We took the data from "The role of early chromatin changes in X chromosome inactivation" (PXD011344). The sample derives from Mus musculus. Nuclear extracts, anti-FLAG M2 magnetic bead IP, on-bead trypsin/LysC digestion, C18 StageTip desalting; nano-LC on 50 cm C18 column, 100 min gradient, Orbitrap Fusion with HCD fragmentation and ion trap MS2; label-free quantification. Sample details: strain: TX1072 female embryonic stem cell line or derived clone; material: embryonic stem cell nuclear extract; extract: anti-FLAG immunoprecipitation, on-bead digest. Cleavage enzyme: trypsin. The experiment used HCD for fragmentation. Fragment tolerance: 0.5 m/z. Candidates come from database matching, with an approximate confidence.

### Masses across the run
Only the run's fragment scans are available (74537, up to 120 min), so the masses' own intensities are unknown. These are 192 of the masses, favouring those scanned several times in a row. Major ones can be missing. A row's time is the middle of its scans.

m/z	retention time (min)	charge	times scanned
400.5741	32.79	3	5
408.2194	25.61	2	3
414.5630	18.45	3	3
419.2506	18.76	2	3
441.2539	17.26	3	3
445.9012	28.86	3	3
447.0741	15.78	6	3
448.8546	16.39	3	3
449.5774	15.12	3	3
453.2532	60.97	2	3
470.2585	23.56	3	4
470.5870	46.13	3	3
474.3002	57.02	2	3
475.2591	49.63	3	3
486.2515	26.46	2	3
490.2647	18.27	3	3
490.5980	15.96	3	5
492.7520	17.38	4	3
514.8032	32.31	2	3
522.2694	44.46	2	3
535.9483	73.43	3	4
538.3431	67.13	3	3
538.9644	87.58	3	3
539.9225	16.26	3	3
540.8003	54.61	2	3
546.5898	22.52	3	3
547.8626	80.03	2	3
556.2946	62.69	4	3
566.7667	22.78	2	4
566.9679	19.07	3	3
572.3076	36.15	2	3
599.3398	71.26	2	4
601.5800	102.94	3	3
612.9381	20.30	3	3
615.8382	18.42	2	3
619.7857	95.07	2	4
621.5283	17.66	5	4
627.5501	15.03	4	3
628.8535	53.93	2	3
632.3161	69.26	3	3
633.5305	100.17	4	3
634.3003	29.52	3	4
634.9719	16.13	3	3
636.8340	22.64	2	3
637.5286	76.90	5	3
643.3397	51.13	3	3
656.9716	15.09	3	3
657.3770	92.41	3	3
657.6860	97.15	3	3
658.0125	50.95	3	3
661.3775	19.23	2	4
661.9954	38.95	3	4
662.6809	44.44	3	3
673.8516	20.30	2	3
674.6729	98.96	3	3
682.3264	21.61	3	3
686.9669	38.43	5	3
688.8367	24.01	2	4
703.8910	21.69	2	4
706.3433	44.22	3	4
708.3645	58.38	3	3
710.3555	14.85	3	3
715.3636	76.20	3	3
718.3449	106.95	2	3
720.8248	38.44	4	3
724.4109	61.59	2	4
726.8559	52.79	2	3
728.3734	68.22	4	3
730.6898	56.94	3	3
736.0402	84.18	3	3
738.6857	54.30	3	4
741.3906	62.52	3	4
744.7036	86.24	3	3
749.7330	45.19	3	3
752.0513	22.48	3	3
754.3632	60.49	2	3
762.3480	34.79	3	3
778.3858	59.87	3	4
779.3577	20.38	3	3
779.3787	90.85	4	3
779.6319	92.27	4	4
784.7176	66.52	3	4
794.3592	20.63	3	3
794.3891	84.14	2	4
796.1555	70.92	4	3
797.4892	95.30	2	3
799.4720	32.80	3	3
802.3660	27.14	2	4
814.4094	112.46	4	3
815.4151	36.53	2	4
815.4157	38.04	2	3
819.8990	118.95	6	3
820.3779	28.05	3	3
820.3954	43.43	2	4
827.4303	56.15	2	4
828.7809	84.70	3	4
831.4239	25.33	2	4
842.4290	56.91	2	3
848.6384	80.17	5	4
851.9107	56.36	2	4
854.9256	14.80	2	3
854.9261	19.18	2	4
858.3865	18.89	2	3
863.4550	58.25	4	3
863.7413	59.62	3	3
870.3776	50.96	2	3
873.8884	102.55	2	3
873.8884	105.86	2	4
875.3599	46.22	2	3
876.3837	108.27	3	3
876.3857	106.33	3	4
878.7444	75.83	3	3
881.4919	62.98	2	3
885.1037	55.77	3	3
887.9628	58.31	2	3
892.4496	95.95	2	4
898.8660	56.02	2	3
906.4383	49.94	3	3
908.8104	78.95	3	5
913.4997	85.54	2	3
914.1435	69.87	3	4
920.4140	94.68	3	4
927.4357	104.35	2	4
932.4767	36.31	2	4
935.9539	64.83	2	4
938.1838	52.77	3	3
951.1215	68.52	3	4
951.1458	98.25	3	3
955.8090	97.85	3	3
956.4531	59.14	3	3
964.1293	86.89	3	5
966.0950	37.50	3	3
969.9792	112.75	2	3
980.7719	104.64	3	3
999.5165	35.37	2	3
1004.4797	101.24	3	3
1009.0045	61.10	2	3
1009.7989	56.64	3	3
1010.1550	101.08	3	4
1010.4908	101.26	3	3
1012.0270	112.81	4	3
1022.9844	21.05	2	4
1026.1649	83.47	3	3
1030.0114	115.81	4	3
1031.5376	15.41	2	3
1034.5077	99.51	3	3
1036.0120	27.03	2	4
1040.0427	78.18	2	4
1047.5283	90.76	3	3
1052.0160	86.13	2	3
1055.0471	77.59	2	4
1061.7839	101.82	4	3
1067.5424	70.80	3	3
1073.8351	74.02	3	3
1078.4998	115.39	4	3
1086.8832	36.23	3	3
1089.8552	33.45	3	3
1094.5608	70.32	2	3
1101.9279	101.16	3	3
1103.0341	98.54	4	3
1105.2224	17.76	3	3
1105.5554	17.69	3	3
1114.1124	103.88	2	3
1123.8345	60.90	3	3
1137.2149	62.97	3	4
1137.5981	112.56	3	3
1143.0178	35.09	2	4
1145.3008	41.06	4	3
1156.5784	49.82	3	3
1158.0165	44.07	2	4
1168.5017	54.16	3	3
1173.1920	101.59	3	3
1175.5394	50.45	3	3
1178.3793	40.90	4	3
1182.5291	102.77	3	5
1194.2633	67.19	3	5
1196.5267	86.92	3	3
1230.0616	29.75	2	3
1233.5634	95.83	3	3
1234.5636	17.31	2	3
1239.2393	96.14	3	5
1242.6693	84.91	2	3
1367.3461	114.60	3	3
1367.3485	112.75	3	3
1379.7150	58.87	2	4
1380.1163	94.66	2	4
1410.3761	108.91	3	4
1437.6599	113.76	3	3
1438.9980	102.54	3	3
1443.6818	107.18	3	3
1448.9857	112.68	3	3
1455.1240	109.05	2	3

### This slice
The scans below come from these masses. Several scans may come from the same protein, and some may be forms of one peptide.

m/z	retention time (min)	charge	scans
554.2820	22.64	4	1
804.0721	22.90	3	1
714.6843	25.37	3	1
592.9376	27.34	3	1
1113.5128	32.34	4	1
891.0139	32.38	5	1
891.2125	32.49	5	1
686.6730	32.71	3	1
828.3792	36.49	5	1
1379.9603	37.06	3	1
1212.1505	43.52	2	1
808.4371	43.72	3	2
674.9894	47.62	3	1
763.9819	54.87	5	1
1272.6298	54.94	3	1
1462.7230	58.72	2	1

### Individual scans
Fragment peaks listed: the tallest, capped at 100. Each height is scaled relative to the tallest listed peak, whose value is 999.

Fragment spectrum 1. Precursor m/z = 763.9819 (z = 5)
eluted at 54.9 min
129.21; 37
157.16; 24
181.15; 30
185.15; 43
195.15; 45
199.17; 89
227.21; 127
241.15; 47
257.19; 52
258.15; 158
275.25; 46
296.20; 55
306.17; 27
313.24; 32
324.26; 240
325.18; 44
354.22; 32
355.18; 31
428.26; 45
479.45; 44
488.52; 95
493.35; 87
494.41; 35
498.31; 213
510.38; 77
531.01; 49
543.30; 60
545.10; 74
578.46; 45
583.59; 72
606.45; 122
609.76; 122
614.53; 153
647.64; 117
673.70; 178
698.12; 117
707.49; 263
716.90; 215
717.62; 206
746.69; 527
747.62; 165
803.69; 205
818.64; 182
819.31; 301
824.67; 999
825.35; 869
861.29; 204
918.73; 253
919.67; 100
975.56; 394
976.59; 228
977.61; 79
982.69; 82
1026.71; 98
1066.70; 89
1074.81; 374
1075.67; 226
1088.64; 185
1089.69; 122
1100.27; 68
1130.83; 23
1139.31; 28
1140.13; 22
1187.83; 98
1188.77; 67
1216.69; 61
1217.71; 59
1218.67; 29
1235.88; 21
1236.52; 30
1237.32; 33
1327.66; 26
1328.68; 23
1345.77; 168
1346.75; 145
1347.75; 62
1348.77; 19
Peak labels:
275.25,y2 +QK
1066.70,y9
647.64,y11^2 +QV
698.12,y12^2 +T
746.69,y13^2 +P
803.69,y14^2 +N
982.69,y17^2 +QDD
1074.81,y19^2 +PS
716.90,y19^3
1139.31,y20^2 +E
1187.83,y21^2 +P
824.67,y22^3 +P
493.35,b4
606.45,b5 +I
707.49,b6 +T
354.22,b6^2
975.56,b10
488.52,b10^2
1088.64,b11 +L
1216.69,b12 +Q
1345.77,b13 +E
673.70,b13^2
257.19,y2-H2O
258.15,y2-NH3
1327.66,b13-H2O
494.41,b4 iso1
976.59,b10 iso1
1089.69,b11 iso1
1346.75,b13 iso1
Possible sequences:
1. ELLHITPGGGLQEPPEPSQDDNPTQVRWPGSAHQK	99%

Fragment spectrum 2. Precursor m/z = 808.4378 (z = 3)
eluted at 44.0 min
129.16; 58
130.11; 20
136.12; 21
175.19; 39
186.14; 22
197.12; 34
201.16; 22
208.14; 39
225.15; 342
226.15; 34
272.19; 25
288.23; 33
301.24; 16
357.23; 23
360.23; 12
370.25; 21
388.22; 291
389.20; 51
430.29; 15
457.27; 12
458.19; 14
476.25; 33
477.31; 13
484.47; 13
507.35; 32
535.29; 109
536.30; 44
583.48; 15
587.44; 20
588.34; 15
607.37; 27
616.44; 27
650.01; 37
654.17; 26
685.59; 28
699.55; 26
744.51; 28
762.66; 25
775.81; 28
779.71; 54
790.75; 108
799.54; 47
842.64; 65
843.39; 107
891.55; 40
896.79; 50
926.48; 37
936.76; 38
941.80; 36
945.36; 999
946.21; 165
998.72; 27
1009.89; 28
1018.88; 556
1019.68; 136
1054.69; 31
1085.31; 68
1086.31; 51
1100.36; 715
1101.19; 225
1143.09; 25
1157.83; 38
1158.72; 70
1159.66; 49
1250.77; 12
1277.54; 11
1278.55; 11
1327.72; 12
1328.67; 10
Peak labels:
175.19,y1 +R
272.19,y2 +P
583.48,y5 +VVI
926.48,y9
1054.69,y10 +Q
1250.77,y12 +PV
896.79,y17^2
945.36,y18^2 +P
1018.88,y19^2 +F
1100.36,y20^2 +Y
225.15,b2 +SH
388.22,b3 +Y
535.29,b4 +F
685.59,b12^2
370.25,b3-H2O
197.12,a2
136.12,imm. Y
389.20,b3 iso1
536.30,b4 iso1
Possible sequences:
1. SHYFPGSLRQPVQGSAQVVIPR	99%

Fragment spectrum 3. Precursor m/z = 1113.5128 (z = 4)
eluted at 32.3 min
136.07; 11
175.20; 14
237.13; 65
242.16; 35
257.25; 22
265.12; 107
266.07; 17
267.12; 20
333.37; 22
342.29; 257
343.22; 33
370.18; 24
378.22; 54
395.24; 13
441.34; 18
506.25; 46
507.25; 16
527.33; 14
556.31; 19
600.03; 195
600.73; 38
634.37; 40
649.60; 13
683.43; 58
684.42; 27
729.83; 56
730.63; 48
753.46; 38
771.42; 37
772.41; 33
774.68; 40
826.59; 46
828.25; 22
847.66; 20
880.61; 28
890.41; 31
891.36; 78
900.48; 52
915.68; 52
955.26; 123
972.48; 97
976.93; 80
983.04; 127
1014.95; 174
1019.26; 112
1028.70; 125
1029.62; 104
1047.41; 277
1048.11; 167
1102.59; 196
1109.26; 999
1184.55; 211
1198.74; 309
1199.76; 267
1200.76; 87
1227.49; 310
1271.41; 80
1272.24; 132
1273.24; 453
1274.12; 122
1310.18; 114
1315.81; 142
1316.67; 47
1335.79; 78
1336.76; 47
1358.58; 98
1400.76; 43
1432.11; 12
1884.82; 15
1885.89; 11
Peak labels:
175.20,y1 +R
683.43,y6
342.29,y6^2
880.61,y17^2
1272.24,y24^2
1400.76,y26^2 +KE
1184.55,y33^3
1273.24,y35^3 +HE
1358.58,y37^3 +QQ
265.12,b2 +TY
378.22,b3 +L
506.25,b4 +Q
634.37,b5 +Q
771.42,b6 +H
900.48,b7 +E
1227.49,b10 +ETP
826.59,b14^2
890.41,b15^2 +K
1310.18,y36-H2O^3
753.46,b6-H2O
237.13,a2
1102.59,a9
955.26,b16^2 or b25^3
1315.81,b36-H2O^3 or y36^3
1109.26,parent-H2O^4
136.07,imm. Y
507.25,b4 iso1
684.42,y6 iso1
Possible sequences:
1. TYLQQHEETPASHEKEGYHQLNAGIEGCCSGIQEPPRASR	90%

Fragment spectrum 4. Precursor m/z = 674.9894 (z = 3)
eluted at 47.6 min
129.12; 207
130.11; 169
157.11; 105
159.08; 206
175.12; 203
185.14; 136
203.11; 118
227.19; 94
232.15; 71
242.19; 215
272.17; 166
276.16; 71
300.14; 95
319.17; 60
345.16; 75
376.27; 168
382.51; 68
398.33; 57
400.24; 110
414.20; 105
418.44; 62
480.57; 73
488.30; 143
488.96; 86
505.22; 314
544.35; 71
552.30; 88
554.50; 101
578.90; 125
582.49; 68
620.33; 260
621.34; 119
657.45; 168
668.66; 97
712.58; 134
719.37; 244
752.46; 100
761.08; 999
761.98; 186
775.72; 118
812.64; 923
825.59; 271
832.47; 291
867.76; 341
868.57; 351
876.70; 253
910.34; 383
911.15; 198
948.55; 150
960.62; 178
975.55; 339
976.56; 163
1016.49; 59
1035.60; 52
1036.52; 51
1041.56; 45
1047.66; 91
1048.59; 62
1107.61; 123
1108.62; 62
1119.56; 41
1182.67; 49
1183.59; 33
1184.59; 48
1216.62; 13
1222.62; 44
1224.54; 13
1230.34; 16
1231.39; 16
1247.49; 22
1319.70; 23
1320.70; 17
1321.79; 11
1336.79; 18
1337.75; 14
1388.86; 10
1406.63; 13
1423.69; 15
Peak labels:
175.12,y1 +R
232.15,y2 +G
319.17,y3 +S
505.22,y5 +GE
620.33,y6 +D
719.37,y7 +V
832.47,y8 +L
960.62,y9 +K
1107.61,y10 +F
554.50,y10^2
1222.62,y11 +D
1423.69,y13 +SN
712.58,y13^2
761.08,y14^2 +P
812.64,y15^2 +C
876.70,y16^2 +Q
159.08,b2 +TG
272.17,b3 +L
400.24,b4 +Q
157.11,y1-H2O
488.30,y5-NH3
1319.70,y12-NH3
621.34,y6 iso1
1108.62,y10 iso1
1320.70,y12-NH3 iso1
Possible sequences:
1. TGLQCPSNDFKLVDGESGR	99%

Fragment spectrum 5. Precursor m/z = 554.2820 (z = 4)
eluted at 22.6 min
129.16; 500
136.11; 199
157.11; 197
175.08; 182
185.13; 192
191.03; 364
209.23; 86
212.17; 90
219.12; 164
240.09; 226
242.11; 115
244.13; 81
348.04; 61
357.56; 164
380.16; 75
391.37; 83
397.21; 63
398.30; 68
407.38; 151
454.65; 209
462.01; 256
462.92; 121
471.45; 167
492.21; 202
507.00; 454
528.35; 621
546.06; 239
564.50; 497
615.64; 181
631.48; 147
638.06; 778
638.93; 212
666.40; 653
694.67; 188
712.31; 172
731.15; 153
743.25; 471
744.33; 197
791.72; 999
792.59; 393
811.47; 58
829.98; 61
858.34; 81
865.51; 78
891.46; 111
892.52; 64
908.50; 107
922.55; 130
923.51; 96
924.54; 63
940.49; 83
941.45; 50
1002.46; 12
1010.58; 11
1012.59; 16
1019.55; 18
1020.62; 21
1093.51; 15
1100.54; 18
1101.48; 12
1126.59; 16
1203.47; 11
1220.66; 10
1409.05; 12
Peak labels:
175.08,y1 +R
407.38,y7^2
1012.59,y9 +AQ
507.00,y9^2
564.50,y10^2 +D
638.06,y11^2 +F
694.67,y12^2 +L
743.25,y13^2 +P
791.72,y14^2 +P
528.35,y14^3
666.40,y18^3
219.12,b2 +DC
940.49,b9
1020.62,b19^2
157.11,y1-H2O
398.30,y7-H2O^2
712.31,b7-H2O
922.55,b9-H2O
191.03,a2
923.51,b9-H2O iso1
Possible sequences:
1. DCGNDKPPLFDAQVGKPTRR	99%

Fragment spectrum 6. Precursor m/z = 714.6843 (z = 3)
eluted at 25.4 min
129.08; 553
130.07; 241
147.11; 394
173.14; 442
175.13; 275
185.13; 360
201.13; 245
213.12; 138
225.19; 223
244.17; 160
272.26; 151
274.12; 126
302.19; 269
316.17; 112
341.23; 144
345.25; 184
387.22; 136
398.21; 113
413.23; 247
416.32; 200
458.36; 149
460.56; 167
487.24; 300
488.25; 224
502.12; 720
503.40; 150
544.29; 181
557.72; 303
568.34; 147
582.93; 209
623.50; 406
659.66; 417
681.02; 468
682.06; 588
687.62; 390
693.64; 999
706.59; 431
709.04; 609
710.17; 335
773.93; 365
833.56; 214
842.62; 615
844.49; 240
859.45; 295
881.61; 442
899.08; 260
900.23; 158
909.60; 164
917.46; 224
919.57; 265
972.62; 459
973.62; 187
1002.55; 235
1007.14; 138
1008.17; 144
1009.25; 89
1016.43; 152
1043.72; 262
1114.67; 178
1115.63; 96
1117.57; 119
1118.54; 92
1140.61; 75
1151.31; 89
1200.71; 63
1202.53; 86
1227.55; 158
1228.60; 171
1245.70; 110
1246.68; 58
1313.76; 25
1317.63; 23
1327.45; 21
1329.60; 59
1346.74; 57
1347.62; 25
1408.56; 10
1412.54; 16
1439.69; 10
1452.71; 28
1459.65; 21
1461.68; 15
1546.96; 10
Peak labels:
147.11,y1 +K
844.49,y7
1002.55,y9 +GT
1117.57,y10 +D
1245.70,y11 +Q
623.50,y11^2
1346.74,y12 +T
1459.65,y13 +L
773.93,y14^2 +S
842.62,y15^2 +H
899.08,y16^2 +L
972.62,y17^2 +M(ox)
681.02,y18^3 +P
1140.61,b10
129.08,y1-H2O
387.22,y4-H2O
1228.60,y11-NH3
1329.60,y12-NH3
833.56,y15-H2O^2
568.34,a5
502.12,y5 or y9^2
709.04,parent-H2O^3
1118.54,y10 iso1
1246.68,y11 iso1
1347.62,y12 iso1
Possible sequences:
1. TPM(ox)LHSLTQDGTWRPGNSK	99%

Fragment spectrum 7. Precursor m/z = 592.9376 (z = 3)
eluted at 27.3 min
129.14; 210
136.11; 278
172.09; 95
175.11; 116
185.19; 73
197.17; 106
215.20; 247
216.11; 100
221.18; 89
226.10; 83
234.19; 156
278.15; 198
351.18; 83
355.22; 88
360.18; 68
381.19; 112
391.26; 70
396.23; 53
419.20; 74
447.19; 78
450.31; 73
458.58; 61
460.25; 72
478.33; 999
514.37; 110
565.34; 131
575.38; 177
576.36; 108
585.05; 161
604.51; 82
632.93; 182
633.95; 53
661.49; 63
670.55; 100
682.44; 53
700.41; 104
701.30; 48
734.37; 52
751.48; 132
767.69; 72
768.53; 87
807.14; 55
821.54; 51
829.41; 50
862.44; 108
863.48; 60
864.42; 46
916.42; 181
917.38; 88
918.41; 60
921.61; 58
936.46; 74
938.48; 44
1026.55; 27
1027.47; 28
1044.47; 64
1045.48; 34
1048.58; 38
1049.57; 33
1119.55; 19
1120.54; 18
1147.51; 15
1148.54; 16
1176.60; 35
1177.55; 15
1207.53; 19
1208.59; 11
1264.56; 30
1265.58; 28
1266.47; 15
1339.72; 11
Peak labels:
175.11,y1 +R
278.15,y2 +C
197.17,y3^2 +D
700.41,y6 +GHL
829.41,y7 +E
916.42,y8 +S
458.58,y8^2
1044.47,y9 +Q
1207.53,y10 +Y
604.51,y10^2
1264.56,y11 +G
632.93,y11^2
1026.55,y9-H2O
1027.47,y9-NH3
396.23,b4-H2O
215.20,a2
136.11,imm. Y
701.30,y6 iso1
917.38,y8 iso1
1045.48,y9 iso1
1208.59,y10 iso1
1265.58,y11 iso1
Possible sequences:
1. EIGNVGYQSEGHLDCR	99%

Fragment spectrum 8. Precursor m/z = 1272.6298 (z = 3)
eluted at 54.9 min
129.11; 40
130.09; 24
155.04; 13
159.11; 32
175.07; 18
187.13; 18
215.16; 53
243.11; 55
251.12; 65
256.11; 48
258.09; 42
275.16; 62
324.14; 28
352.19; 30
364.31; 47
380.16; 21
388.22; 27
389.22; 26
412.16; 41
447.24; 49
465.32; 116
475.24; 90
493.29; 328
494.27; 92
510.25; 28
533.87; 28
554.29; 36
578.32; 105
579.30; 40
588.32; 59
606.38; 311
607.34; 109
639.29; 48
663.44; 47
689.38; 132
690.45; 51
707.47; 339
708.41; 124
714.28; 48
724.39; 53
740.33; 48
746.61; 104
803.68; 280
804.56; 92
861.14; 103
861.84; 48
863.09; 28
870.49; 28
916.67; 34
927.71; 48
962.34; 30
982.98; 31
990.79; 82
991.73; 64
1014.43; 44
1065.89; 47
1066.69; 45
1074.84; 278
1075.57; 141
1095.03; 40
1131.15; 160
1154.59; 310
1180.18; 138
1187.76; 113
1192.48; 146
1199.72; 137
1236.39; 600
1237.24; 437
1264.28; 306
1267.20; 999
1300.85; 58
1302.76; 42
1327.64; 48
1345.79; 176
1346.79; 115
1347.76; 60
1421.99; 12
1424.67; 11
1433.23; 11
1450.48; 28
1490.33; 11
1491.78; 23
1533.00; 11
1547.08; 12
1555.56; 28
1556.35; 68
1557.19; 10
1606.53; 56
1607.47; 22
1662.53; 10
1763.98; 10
Same neutral mass as scan 1, in a different charge state and at about the same time. Shared peaks include scan 1's b5, b6, b13, y2, y13^2, y14^2, y19^2 and y21^2.
Peak labels:
275.16,y2 +QK
412.16,y3 +H
724.39,y7
533.87,y9^2 +RW
1491.78,y13
746.61,y13^2
803.68,y14^2 +N
861.14,y15^2 +D
1074.84,y19^2
1187.76,y21^2 +PE
1236.39,y22^2 +P
1300.85,y23^2 +E
243.11,b2 +EL
493.29,b4 +LH
606.38,b5 +I
707.47,b6 +T
1345.79,b13
990.79,b19^2
129.11,y1-H2O
258.09,y2-NH3
475.24,b4-H2O
588.32,b5-H2O
689.38,b6-H2O
1199.72,b12-NH3
1327.64,b13-H2O
215.16,a2
578.32,a5
465.32,y4-H2O or a4
159.11,imm. W
494.27,b4 iso1
607.34,b5 iso1
690.45,b6-H2O iso1
708.41,b6 iso1
1346.79,b13 iso1
Possible sequences:
1. ELLHITPGGGLQEPPEPSQDDNPTQVRWPGSAHQK	99%

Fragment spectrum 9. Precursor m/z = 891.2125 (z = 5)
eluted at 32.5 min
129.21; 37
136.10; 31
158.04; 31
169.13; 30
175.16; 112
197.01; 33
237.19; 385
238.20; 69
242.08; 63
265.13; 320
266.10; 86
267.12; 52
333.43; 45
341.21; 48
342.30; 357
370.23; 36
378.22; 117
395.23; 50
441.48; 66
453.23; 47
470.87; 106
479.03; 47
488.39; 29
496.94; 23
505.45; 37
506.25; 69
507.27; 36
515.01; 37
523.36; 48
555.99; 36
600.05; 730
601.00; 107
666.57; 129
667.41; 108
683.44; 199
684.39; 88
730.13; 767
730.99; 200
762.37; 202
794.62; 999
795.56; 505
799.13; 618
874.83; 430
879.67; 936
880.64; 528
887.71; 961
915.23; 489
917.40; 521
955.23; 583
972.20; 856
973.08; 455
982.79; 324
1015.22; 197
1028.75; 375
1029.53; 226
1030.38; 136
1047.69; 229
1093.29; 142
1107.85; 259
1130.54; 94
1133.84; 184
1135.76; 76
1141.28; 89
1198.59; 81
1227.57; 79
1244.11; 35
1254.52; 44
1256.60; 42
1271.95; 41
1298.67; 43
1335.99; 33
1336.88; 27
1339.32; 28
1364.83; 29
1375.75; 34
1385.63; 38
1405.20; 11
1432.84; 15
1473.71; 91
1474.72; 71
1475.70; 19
Peak labels:
175.16,y1 +R
683.44,y6
342.30,y6^2
470.87,y8^2 +QE
555.99,y10^2 +GI
1107.85,y31^3
265.13,b2 +TY
378.22,b3 +L
506.25,b4 +Q
762.37,b13^2
799.13,b20^3
1254.52,b21^2 +L
874.83,b22^3 +N
1375.75,b24^2 +AG
917.40,b24^3
1385.63,y13-H2O
488.39,b4-H2O
237.19,a2
955.23,b25^3 or b16^2
1133.84,b31^3 or b19^2
887.71,parent-H2O^5
136.10,imm. Y
684.39,y6 iso1
Possible sequences:
1. TYLQQ(deam)HEETPASHEKEGYHQLNAGIEGCCSGIQEPPRASR	40%
2. TYLQ(deam)QHEETPASHEKEGYHQLNAGIEGCCSGIQEPPRASR	40%
3. something else	20%
Too few site-determining ions to place the modification firmly.

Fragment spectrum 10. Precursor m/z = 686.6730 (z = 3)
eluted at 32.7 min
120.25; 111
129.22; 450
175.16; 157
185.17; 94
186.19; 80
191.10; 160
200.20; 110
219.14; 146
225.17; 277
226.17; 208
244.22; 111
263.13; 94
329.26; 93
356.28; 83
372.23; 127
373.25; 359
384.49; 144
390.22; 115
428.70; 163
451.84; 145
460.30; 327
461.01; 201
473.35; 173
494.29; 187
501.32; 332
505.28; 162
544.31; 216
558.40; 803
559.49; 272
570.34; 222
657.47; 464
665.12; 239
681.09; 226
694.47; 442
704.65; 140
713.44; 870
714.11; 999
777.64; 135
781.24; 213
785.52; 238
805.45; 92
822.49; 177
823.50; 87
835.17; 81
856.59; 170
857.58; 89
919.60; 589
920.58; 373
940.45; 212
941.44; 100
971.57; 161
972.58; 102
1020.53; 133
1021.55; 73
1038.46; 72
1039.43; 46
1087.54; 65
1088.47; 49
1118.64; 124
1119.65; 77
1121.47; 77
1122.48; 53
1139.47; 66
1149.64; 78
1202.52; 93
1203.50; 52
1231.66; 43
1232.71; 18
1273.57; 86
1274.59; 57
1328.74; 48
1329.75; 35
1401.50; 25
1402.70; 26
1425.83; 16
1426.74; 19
Against scan 5, this peptide measures about 156.10 Da lighter. Shared peaks include that scan's b2, b9 and y1. Moved by the same mass, divided by the ion's charge: scan 5's y7^2 to 329.26 (y6^2 here), y9 to 856.59 (y8 here), y9^2 to 428.70 (y8^2 here), y13^2 to 665.12 (y12^2 here), y14^2 to 713.44 (y13^2 here).
Peak labels:
175.16,y1 +R
373.25,y3 +PT
501.32,y4 +K
558.40,y5 +G
657.47,y6 +V
329.26,y6^2
785.52,y7 +Q
856.59,y8 +A
428.70,y8^2
971.57,y9 +D
1118.64,y10 +F
1231.66,y11 +L
1328.74,y12 +P
665.12,y12^2
1425.83,y13 +P
713.44,y13^2
777.64,y14^2 +K
835.17,y15^2 +D
219.14,b2 +DC
390.22,b4 +GN
505.28,b5 +D
940.45,b9
1087.54,b10 +F
544.31,b10^2
1202.52,b11 +D
1273.57,b12 +A
1401.50,b13 +Q
356.28,y3-NH3
704.65,y13-H2O^2
372.23,b4-H2O
191.10,a2
681.09,parent-H2O^3
120.25,imm. F
559.49,y5 iso1
857.58,y8 iso1
941.44,b9 iso1
972.58,y9 iso1
1088.47,b10 iso1
1119.65,y10 iso1
1203.50,b11 iso1
1232.71,y11 iso1
1274.59,b12 iso1
1329.75,y12 iso1
Possible sequences:
1. DCGNDKPPLFDAQVGKPTR	99%

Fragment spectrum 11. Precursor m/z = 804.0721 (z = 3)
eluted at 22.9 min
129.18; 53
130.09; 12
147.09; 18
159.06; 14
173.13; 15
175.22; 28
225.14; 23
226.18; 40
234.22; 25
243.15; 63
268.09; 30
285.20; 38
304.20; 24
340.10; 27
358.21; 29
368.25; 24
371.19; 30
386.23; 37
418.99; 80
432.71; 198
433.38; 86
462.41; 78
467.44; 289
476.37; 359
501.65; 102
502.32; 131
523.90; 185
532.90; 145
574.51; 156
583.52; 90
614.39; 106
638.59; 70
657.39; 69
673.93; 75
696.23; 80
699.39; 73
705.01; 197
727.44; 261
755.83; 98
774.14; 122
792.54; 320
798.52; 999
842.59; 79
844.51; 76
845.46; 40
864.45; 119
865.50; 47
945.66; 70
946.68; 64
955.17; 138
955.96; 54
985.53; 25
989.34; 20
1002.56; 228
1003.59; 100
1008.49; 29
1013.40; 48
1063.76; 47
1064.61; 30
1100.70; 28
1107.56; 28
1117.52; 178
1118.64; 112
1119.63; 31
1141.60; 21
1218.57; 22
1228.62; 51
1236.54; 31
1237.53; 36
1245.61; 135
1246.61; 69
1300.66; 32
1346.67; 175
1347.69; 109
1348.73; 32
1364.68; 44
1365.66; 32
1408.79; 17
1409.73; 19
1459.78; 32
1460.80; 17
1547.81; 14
Against scan 6, the neutral mass is about 268.16 Da heavier. The peaks in common include scan 6's y7, y9, y10, y11, y12, y13, y14^2 and y15^2. Shifted by that mass: that scan's b10 to 1408.79 (b12 here).
Peak labels:
147.09,y1 +K
234.22,y2 +S
502.32,y5 +PGN
844.51,y7 +WR
945.66,y8 +T
1002.56,y9 +G
501.65,y9^2
1117.52,y10 +D
1245.61,y11 +Q
1346.67,y12 +T
673.93,y12^2
1459.78,y13 +L
774.14,y14^2 +S
842.59,y15^2 +H
1063.76,y19^2
1141.60,y20^2 +R
285.20,b2 +QR
386.23,b3 +T
614.39,b5 +PM
727.44,b6 +L
864.45,b7 +H
432.71,b7^2
476.37,b8^2 +S
1064.61,b9 +L
532.90,b9^2
583.52,b10^2 +T
1408.79,b12 +QD
705.01,b12^2
955.17,b16^2
129.18,y1-H2O
985.53,y9-NH3
1228.62,y11-NH3
268.09,b2-NH3
368.25,b3-H2O
467.44,b8-H2O^2
523.90,b9-H2O^2
574.51,b10-H2O^2
358.21,a3
699.39,a6
798.52,parent-H2O^3
159.06,imm. W
845.46,y7 iso1
865.50,b7 iso1
1118.64,y10 iso1
1246.61,y11 iso1
1347.69,y12 iso1
1409.73,b12 iso1
1460.80,y13 iso1
Possible sequences:
1. QRTPMLHSLTQDGTWRPGNSK	95%

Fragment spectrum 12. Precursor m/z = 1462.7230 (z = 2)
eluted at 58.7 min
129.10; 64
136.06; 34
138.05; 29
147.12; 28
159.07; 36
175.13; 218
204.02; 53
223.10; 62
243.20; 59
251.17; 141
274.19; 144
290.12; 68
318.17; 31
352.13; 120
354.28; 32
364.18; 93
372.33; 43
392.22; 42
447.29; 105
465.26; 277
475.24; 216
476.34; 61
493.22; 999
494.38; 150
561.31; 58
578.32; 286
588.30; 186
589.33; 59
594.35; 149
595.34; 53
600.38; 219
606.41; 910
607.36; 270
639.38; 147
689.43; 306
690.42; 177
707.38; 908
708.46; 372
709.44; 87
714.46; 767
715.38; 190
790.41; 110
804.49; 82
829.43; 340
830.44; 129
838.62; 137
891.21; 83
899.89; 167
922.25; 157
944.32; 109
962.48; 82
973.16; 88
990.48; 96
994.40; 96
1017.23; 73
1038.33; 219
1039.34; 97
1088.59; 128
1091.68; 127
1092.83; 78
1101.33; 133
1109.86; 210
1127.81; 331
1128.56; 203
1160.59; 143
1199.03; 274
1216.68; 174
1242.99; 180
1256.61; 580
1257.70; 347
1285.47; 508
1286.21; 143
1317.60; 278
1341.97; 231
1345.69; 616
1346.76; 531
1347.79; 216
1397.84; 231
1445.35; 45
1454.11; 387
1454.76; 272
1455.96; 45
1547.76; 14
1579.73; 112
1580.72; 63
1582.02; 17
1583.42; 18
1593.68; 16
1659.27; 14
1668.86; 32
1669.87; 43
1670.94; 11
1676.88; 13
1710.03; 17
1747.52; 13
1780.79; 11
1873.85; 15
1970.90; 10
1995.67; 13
Against scan 8, the neutral mass is about 891.44 Da lighter. Shared peaks include that scan's b2, b4, b5, b6 and b13. Moved by the same mass, divided by the ion's charge: that scan's y13 to 600.38 (y5 here), y22^2 to 790.41 (y14^2 here).
Peak labels:
175.13,y1 +R
274.19,y2 +V
600.38,y5 +PTQ
714.46,y6 +N
829.43,y7 +D
944.32,y8 +D
1256.61,y11 +PSQ
1579.73,y14 +PPE
790.41,y14^2
1109.86,y21^2
1285.47,y24^2 +HIT
1341.97,y25^2 +L
243.20,b2 +EL
493.22,b4 +LH
606.41,b5 +I
707.38,b6 +T
804.49,b7 +P
1088.59,b11
1216.68,b12 +Q
1345.69,b13 +E
1668.86,b16 +PPE
475.24,b4-H2O
588.30,b5-H2O
689.43,b6-H2O
465.26,a4
578.32,a5
1454.11,parent-H2O^2
476.34,b4-H2O iso1
494.38,b4 iso1
607.36,b5 iso1
690.42,b6-H2O iso1
708.46,b6 iso1
715.38,y6 iso1
830.44,y7 iso1
1257.70,y11 iso1
1346.76,b13 iso1
1580.72,y14 iso1
Possible sequences:
1. ELLHITPGGGLQEPPEPSQDDNPTQVR	99%

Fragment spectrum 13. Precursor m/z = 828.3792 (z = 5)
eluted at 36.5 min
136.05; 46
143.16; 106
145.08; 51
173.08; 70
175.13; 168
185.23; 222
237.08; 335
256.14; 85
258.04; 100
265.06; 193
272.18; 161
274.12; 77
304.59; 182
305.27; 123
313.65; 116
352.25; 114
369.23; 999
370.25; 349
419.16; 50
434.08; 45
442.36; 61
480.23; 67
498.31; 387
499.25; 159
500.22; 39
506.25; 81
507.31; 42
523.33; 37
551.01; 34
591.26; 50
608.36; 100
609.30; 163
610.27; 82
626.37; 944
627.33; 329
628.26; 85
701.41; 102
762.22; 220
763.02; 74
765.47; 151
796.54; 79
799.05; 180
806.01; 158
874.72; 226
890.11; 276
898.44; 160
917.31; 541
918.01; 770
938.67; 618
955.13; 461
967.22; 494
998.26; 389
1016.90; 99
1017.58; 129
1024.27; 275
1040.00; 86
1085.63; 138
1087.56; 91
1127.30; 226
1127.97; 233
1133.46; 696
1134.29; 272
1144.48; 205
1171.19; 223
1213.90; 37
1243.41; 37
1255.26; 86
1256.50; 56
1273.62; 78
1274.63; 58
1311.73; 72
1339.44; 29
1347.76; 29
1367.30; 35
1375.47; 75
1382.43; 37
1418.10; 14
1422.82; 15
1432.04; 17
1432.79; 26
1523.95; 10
Peak labels:
175.13,y1 +R
272.18,y2 +P
369.23,y3 +P
185.23,y3^2
498.31,y4 +E
626.37,y5 +Q
313.65,y5^2
796.54,y7 +GI
442.36,y8^2 +S
265.06,b2 +TY
506.25,b4 +LQ
762.22,b13^2
1133.46,b19^2
799.05,b20^3 +Q
1311.73,b22^2 +LN(deam)
898.44,b23^3 +A
998.26,b26^3 +GIE
352.25,y3-NH3
480.23,y4-H2O
608.36,y5-H2O
609.30,y5-NH3
1171.19,y22-H2O^2
237.08,a2
955.13,b16^2 or b25^3
136.05,imm. Y
370.25,y3 iso1
499.25,y4 iso1
610.27,y5-NH3 iso1
627.33,y5 iso1
Possible sequences:
1. TYLQQHEETPASHEKEGYHQLN(deam)AGIEGCCSGIQEPPR	35%
2. TYLQQHEETPASHEKEGYHQ(deam)LNAGIEGCCSGIQEPPR	25%
3. TYLQ(deam)QHEETPASHEKEGYHQLNAGIEGCCSGIQEPPR	15%
4. TYLQQ(deam)HEETPASHEKEGYHQLNAGIEGCCSGIQEPPR	15%
Too few site-determining ions to place the modification firmly.

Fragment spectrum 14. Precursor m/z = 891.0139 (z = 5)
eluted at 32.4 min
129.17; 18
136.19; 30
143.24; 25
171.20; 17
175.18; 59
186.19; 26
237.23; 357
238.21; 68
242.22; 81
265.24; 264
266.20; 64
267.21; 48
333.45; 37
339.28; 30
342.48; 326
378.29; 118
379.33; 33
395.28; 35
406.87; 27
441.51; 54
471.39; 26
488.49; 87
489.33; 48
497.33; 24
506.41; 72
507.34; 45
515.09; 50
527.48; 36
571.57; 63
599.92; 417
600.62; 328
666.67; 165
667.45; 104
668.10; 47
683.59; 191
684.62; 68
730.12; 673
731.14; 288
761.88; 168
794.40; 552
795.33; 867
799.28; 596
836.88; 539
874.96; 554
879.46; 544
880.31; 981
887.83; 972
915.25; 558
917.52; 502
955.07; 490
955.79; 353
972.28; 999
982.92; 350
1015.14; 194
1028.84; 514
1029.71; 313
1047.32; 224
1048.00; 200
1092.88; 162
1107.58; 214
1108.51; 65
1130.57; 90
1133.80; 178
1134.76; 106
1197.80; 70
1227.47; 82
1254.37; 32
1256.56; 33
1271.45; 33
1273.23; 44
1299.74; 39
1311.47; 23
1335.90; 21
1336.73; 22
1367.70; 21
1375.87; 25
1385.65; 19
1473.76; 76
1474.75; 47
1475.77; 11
Same neutral mass as scan 3, in a different charge state and at about the same time. Recurring here: that scan's b2, b3, b4, b10, y1, y6 and y6^2.
Peak labels:
175.18,y1 +R
683.59,y6
342.48,y6^2
406.87,y7^2 +E
527.48,y9^2 +IQ
1336.73,y25^2
265.24,b2 +TY
378.29,b3 +L
506.41,b4 +Q
1130.57,b9
1227.47,b10 +P
1385.65,b12 +AS
761.88,b13^2 +H
1254.37,b21^2
917.52,b24^3 +NAG
1367.70,b12-H2O
237.23,a2
795.33,y15^2 or y7-NH3
955.07,b16^2 or b25^3
1133.80,b19^2 or b31^3
136.19,imm. Y
379.33,b3 iso1
684.62,y6 iso1
Possible sequences:
1. TYLQQHEETPASHEKEGYHQLNAGIEGCCSGIQEPPRASR	99%

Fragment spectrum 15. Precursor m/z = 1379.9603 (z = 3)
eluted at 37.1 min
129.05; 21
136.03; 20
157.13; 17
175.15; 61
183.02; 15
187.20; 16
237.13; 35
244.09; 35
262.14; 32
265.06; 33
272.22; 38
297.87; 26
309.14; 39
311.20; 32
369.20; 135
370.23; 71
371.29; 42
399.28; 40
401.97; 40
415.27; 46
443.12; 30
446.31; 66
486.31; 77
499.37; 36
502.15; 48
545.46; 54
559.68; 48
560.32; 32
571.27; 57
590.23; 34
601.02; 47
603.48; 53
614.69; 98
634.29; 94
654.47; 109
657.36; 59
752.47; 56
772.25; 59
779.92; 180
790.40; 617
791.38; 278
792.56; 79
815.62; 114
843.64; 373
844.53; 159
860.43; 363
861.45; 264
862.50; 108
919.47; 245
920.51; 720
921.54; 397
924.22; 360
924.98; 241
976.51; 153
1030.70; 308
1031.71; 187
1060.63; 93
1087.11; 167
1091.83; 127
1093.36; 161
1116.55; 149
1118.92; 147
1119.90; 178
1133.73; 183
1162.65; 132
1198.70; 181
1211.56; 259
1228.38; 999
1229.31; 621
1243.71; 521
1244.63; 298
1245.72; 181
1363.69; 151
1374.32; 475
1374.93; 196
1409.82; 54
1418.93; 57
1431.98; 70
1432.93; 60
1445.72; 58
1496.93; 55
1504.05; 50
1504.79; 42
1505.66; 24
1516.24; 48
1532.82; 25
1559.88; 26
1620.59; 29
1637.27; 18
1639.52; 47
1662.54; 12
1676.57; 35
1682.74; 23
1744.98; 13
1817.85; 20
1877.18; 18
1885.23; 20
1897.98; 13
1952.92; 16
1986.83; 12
Peak labels:
175.15,y1 +R
272.22,y2 +P
369.20,y3 +P
545.46,y10^2
1445.72,y14
1243.71,y23^2
1504.05,y28^2
265.06,b2 +TY
772.25,b6
1030.70,b8 +EE
1228.38,b10 +TP
614.69,b10^2
1496.93,b26^2
1885.23,b34^2
157.13,y1-H2O
1162.65,y32-H2O^3
1516.24,b27-H2O^2
237.13,a2
1133.73,b19^2 or b31^3
1211.56,b10-NH3 or y33^3
1374.32,parent-H2O^3
136.03,imm. Y
1031.71,b8 iso1
1229.31,b10 iso1
Possible sequences:
1. TYLQQ(deam)HEETPASHEKEGYHQLNAGIEGCCSGIQEPPR	20%
2. TYLQ(deam)QHEETPASHEKEGYHQLNAGIEGCCSGIQEPPR	15%
3. something else	65%
Too few site-determining ions to place the modification firmly.

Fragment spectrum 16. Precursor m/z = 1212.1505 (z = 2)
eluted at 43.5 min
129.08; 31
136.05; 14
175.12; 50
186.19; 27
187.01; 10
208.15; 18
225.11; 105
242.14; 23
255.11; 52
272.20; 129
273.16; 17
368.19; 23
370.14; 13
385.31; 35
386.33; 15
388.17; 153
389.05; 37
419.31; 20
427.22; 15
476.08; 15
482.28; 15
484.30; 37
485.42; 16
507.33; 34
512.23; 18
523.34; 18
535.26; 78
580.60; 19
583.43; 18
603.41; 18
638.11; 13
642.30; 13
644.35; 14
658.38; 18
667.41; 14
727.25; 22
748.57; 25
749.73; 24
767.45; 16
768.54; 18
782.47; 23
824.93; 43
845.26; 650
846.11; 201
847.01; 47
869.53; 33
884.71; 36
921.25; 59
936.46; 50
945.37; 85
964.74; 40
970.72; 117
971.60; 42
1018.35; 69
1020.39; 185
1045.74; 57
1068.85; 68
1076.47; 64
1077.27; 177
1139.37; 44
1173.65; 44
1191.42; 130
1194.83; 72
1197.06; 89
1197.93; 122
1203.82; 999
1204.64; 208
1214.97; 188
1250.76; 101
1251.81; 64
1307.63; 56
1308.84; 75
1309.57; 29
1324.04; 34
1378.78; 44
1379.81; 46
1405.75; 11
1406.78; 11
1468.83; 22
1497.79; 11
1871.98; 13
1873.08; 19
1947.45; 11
Same neutral mass as scan 2, in a different charge state and at about the same time. Recurring here: that scan's b2, b3, b4, y1, y2, y5, y12 and y18^2.
Peak labels:
175.12,y1 +R
272.20,y2 +P
385.31,y3 +I
484.30,y4 +V
583.43,y5 +V
782.47,y7 +AQ
869.53,y8 +S
1250.76,y12
1378.78,y13 +Q
945.37,y18^2
225.11,b2 +SH
388.17,b3 +Y
535.26,b4 +F
1045.74,b9
1173.65,b10 +Q
1497.79,b13 +PVQ
970.72,b18^2
1020.39,b19^2 +V
255.11,y2-NH3
368.19,y3-NH3
370.14,b3-H2O
507.33,a4
136.05,imm. Y
389.05,b3 iso1
485.42,y4 iso1
1251.81,y12 iso1
1379.81,y13 iso1
Possible sequences:
1. SHYFPGSLRQPVQGSAQVVIPR	99%

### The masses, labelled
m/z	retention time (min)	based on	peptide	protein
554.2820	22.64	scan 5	DCGNDKPPLFDAQVGKPTRR	Shroom2
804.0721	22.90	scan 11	QRTPMLHSLTQDGTWRPGNSK	Shroom2
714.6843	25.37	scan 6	TPM(ox)LHSLTQDGTWRPGNSK	Shroom2
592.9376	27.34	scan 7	EIGNVGYQSEGHLDCR	Shroom2
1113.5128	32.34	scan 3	TYLQQHEETPASHEKEGYHQLNAGIEGCCSGIQEPPRASR	Shroom2
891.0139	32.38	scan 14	TYLQQHEETPASHEKEGYHQLNAGIEGCCSGIQEPPRASR	Shroom2
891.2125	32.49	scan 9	TYLQQ(deam)HEETPASHEKEGYHQLNAGIEGCCSGIQEPPRASR (only a guess)	Shroom2, if the peptide is right
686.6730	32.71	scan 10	DCGNDKPPLFDAQVGKPTR	Shroom2
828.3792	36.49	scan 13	TYLQQHEETPASHEKEGYHQLN(deam)AGIEGCCSGIQEPPR (site uncertain)	Shroom2
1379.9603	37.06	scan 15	TYLQQ(deam)HEETPASHEKEGYHQLNAGIEGCCSGIQEPPR (only a guess)	Shroom2, if the peptide is right
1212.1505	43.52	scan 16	SHYFPGSLRQPVQGSAQVVIPR	Shroom2
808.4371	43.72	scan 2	SHYFPGSLRQPVQGSAQVVIPR	Shroom2
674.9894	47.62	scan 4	TGLQCPSNDFKLVDGESGR	Shroom2
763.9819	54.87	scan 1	ELLHITPGGGLQEPPEPSQDDNPTQVRWPGSAHQK	Shroom2
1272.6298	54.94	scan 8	ELLHITPGGGLQEPPEPSQDDNPTQVRWPGSAHQK	Shroom2
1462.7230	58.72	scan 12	ELLHITPGGGLQEPPEPSQDDNPTQVR	Shroom2

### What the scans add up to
- Scans 1, 2, 3, 4, 5, 6, 7, 8, 10, 11, 12, 13, 14 and 16: 11 peptides of Protein Shroom2 (Shroom2, A2ALU4). These scans cover residues 386-401, 452-486, 493-514, 539-578, 582-600 and 604-644 of its 1481 residues. Scans 9 and 15 may belong here too.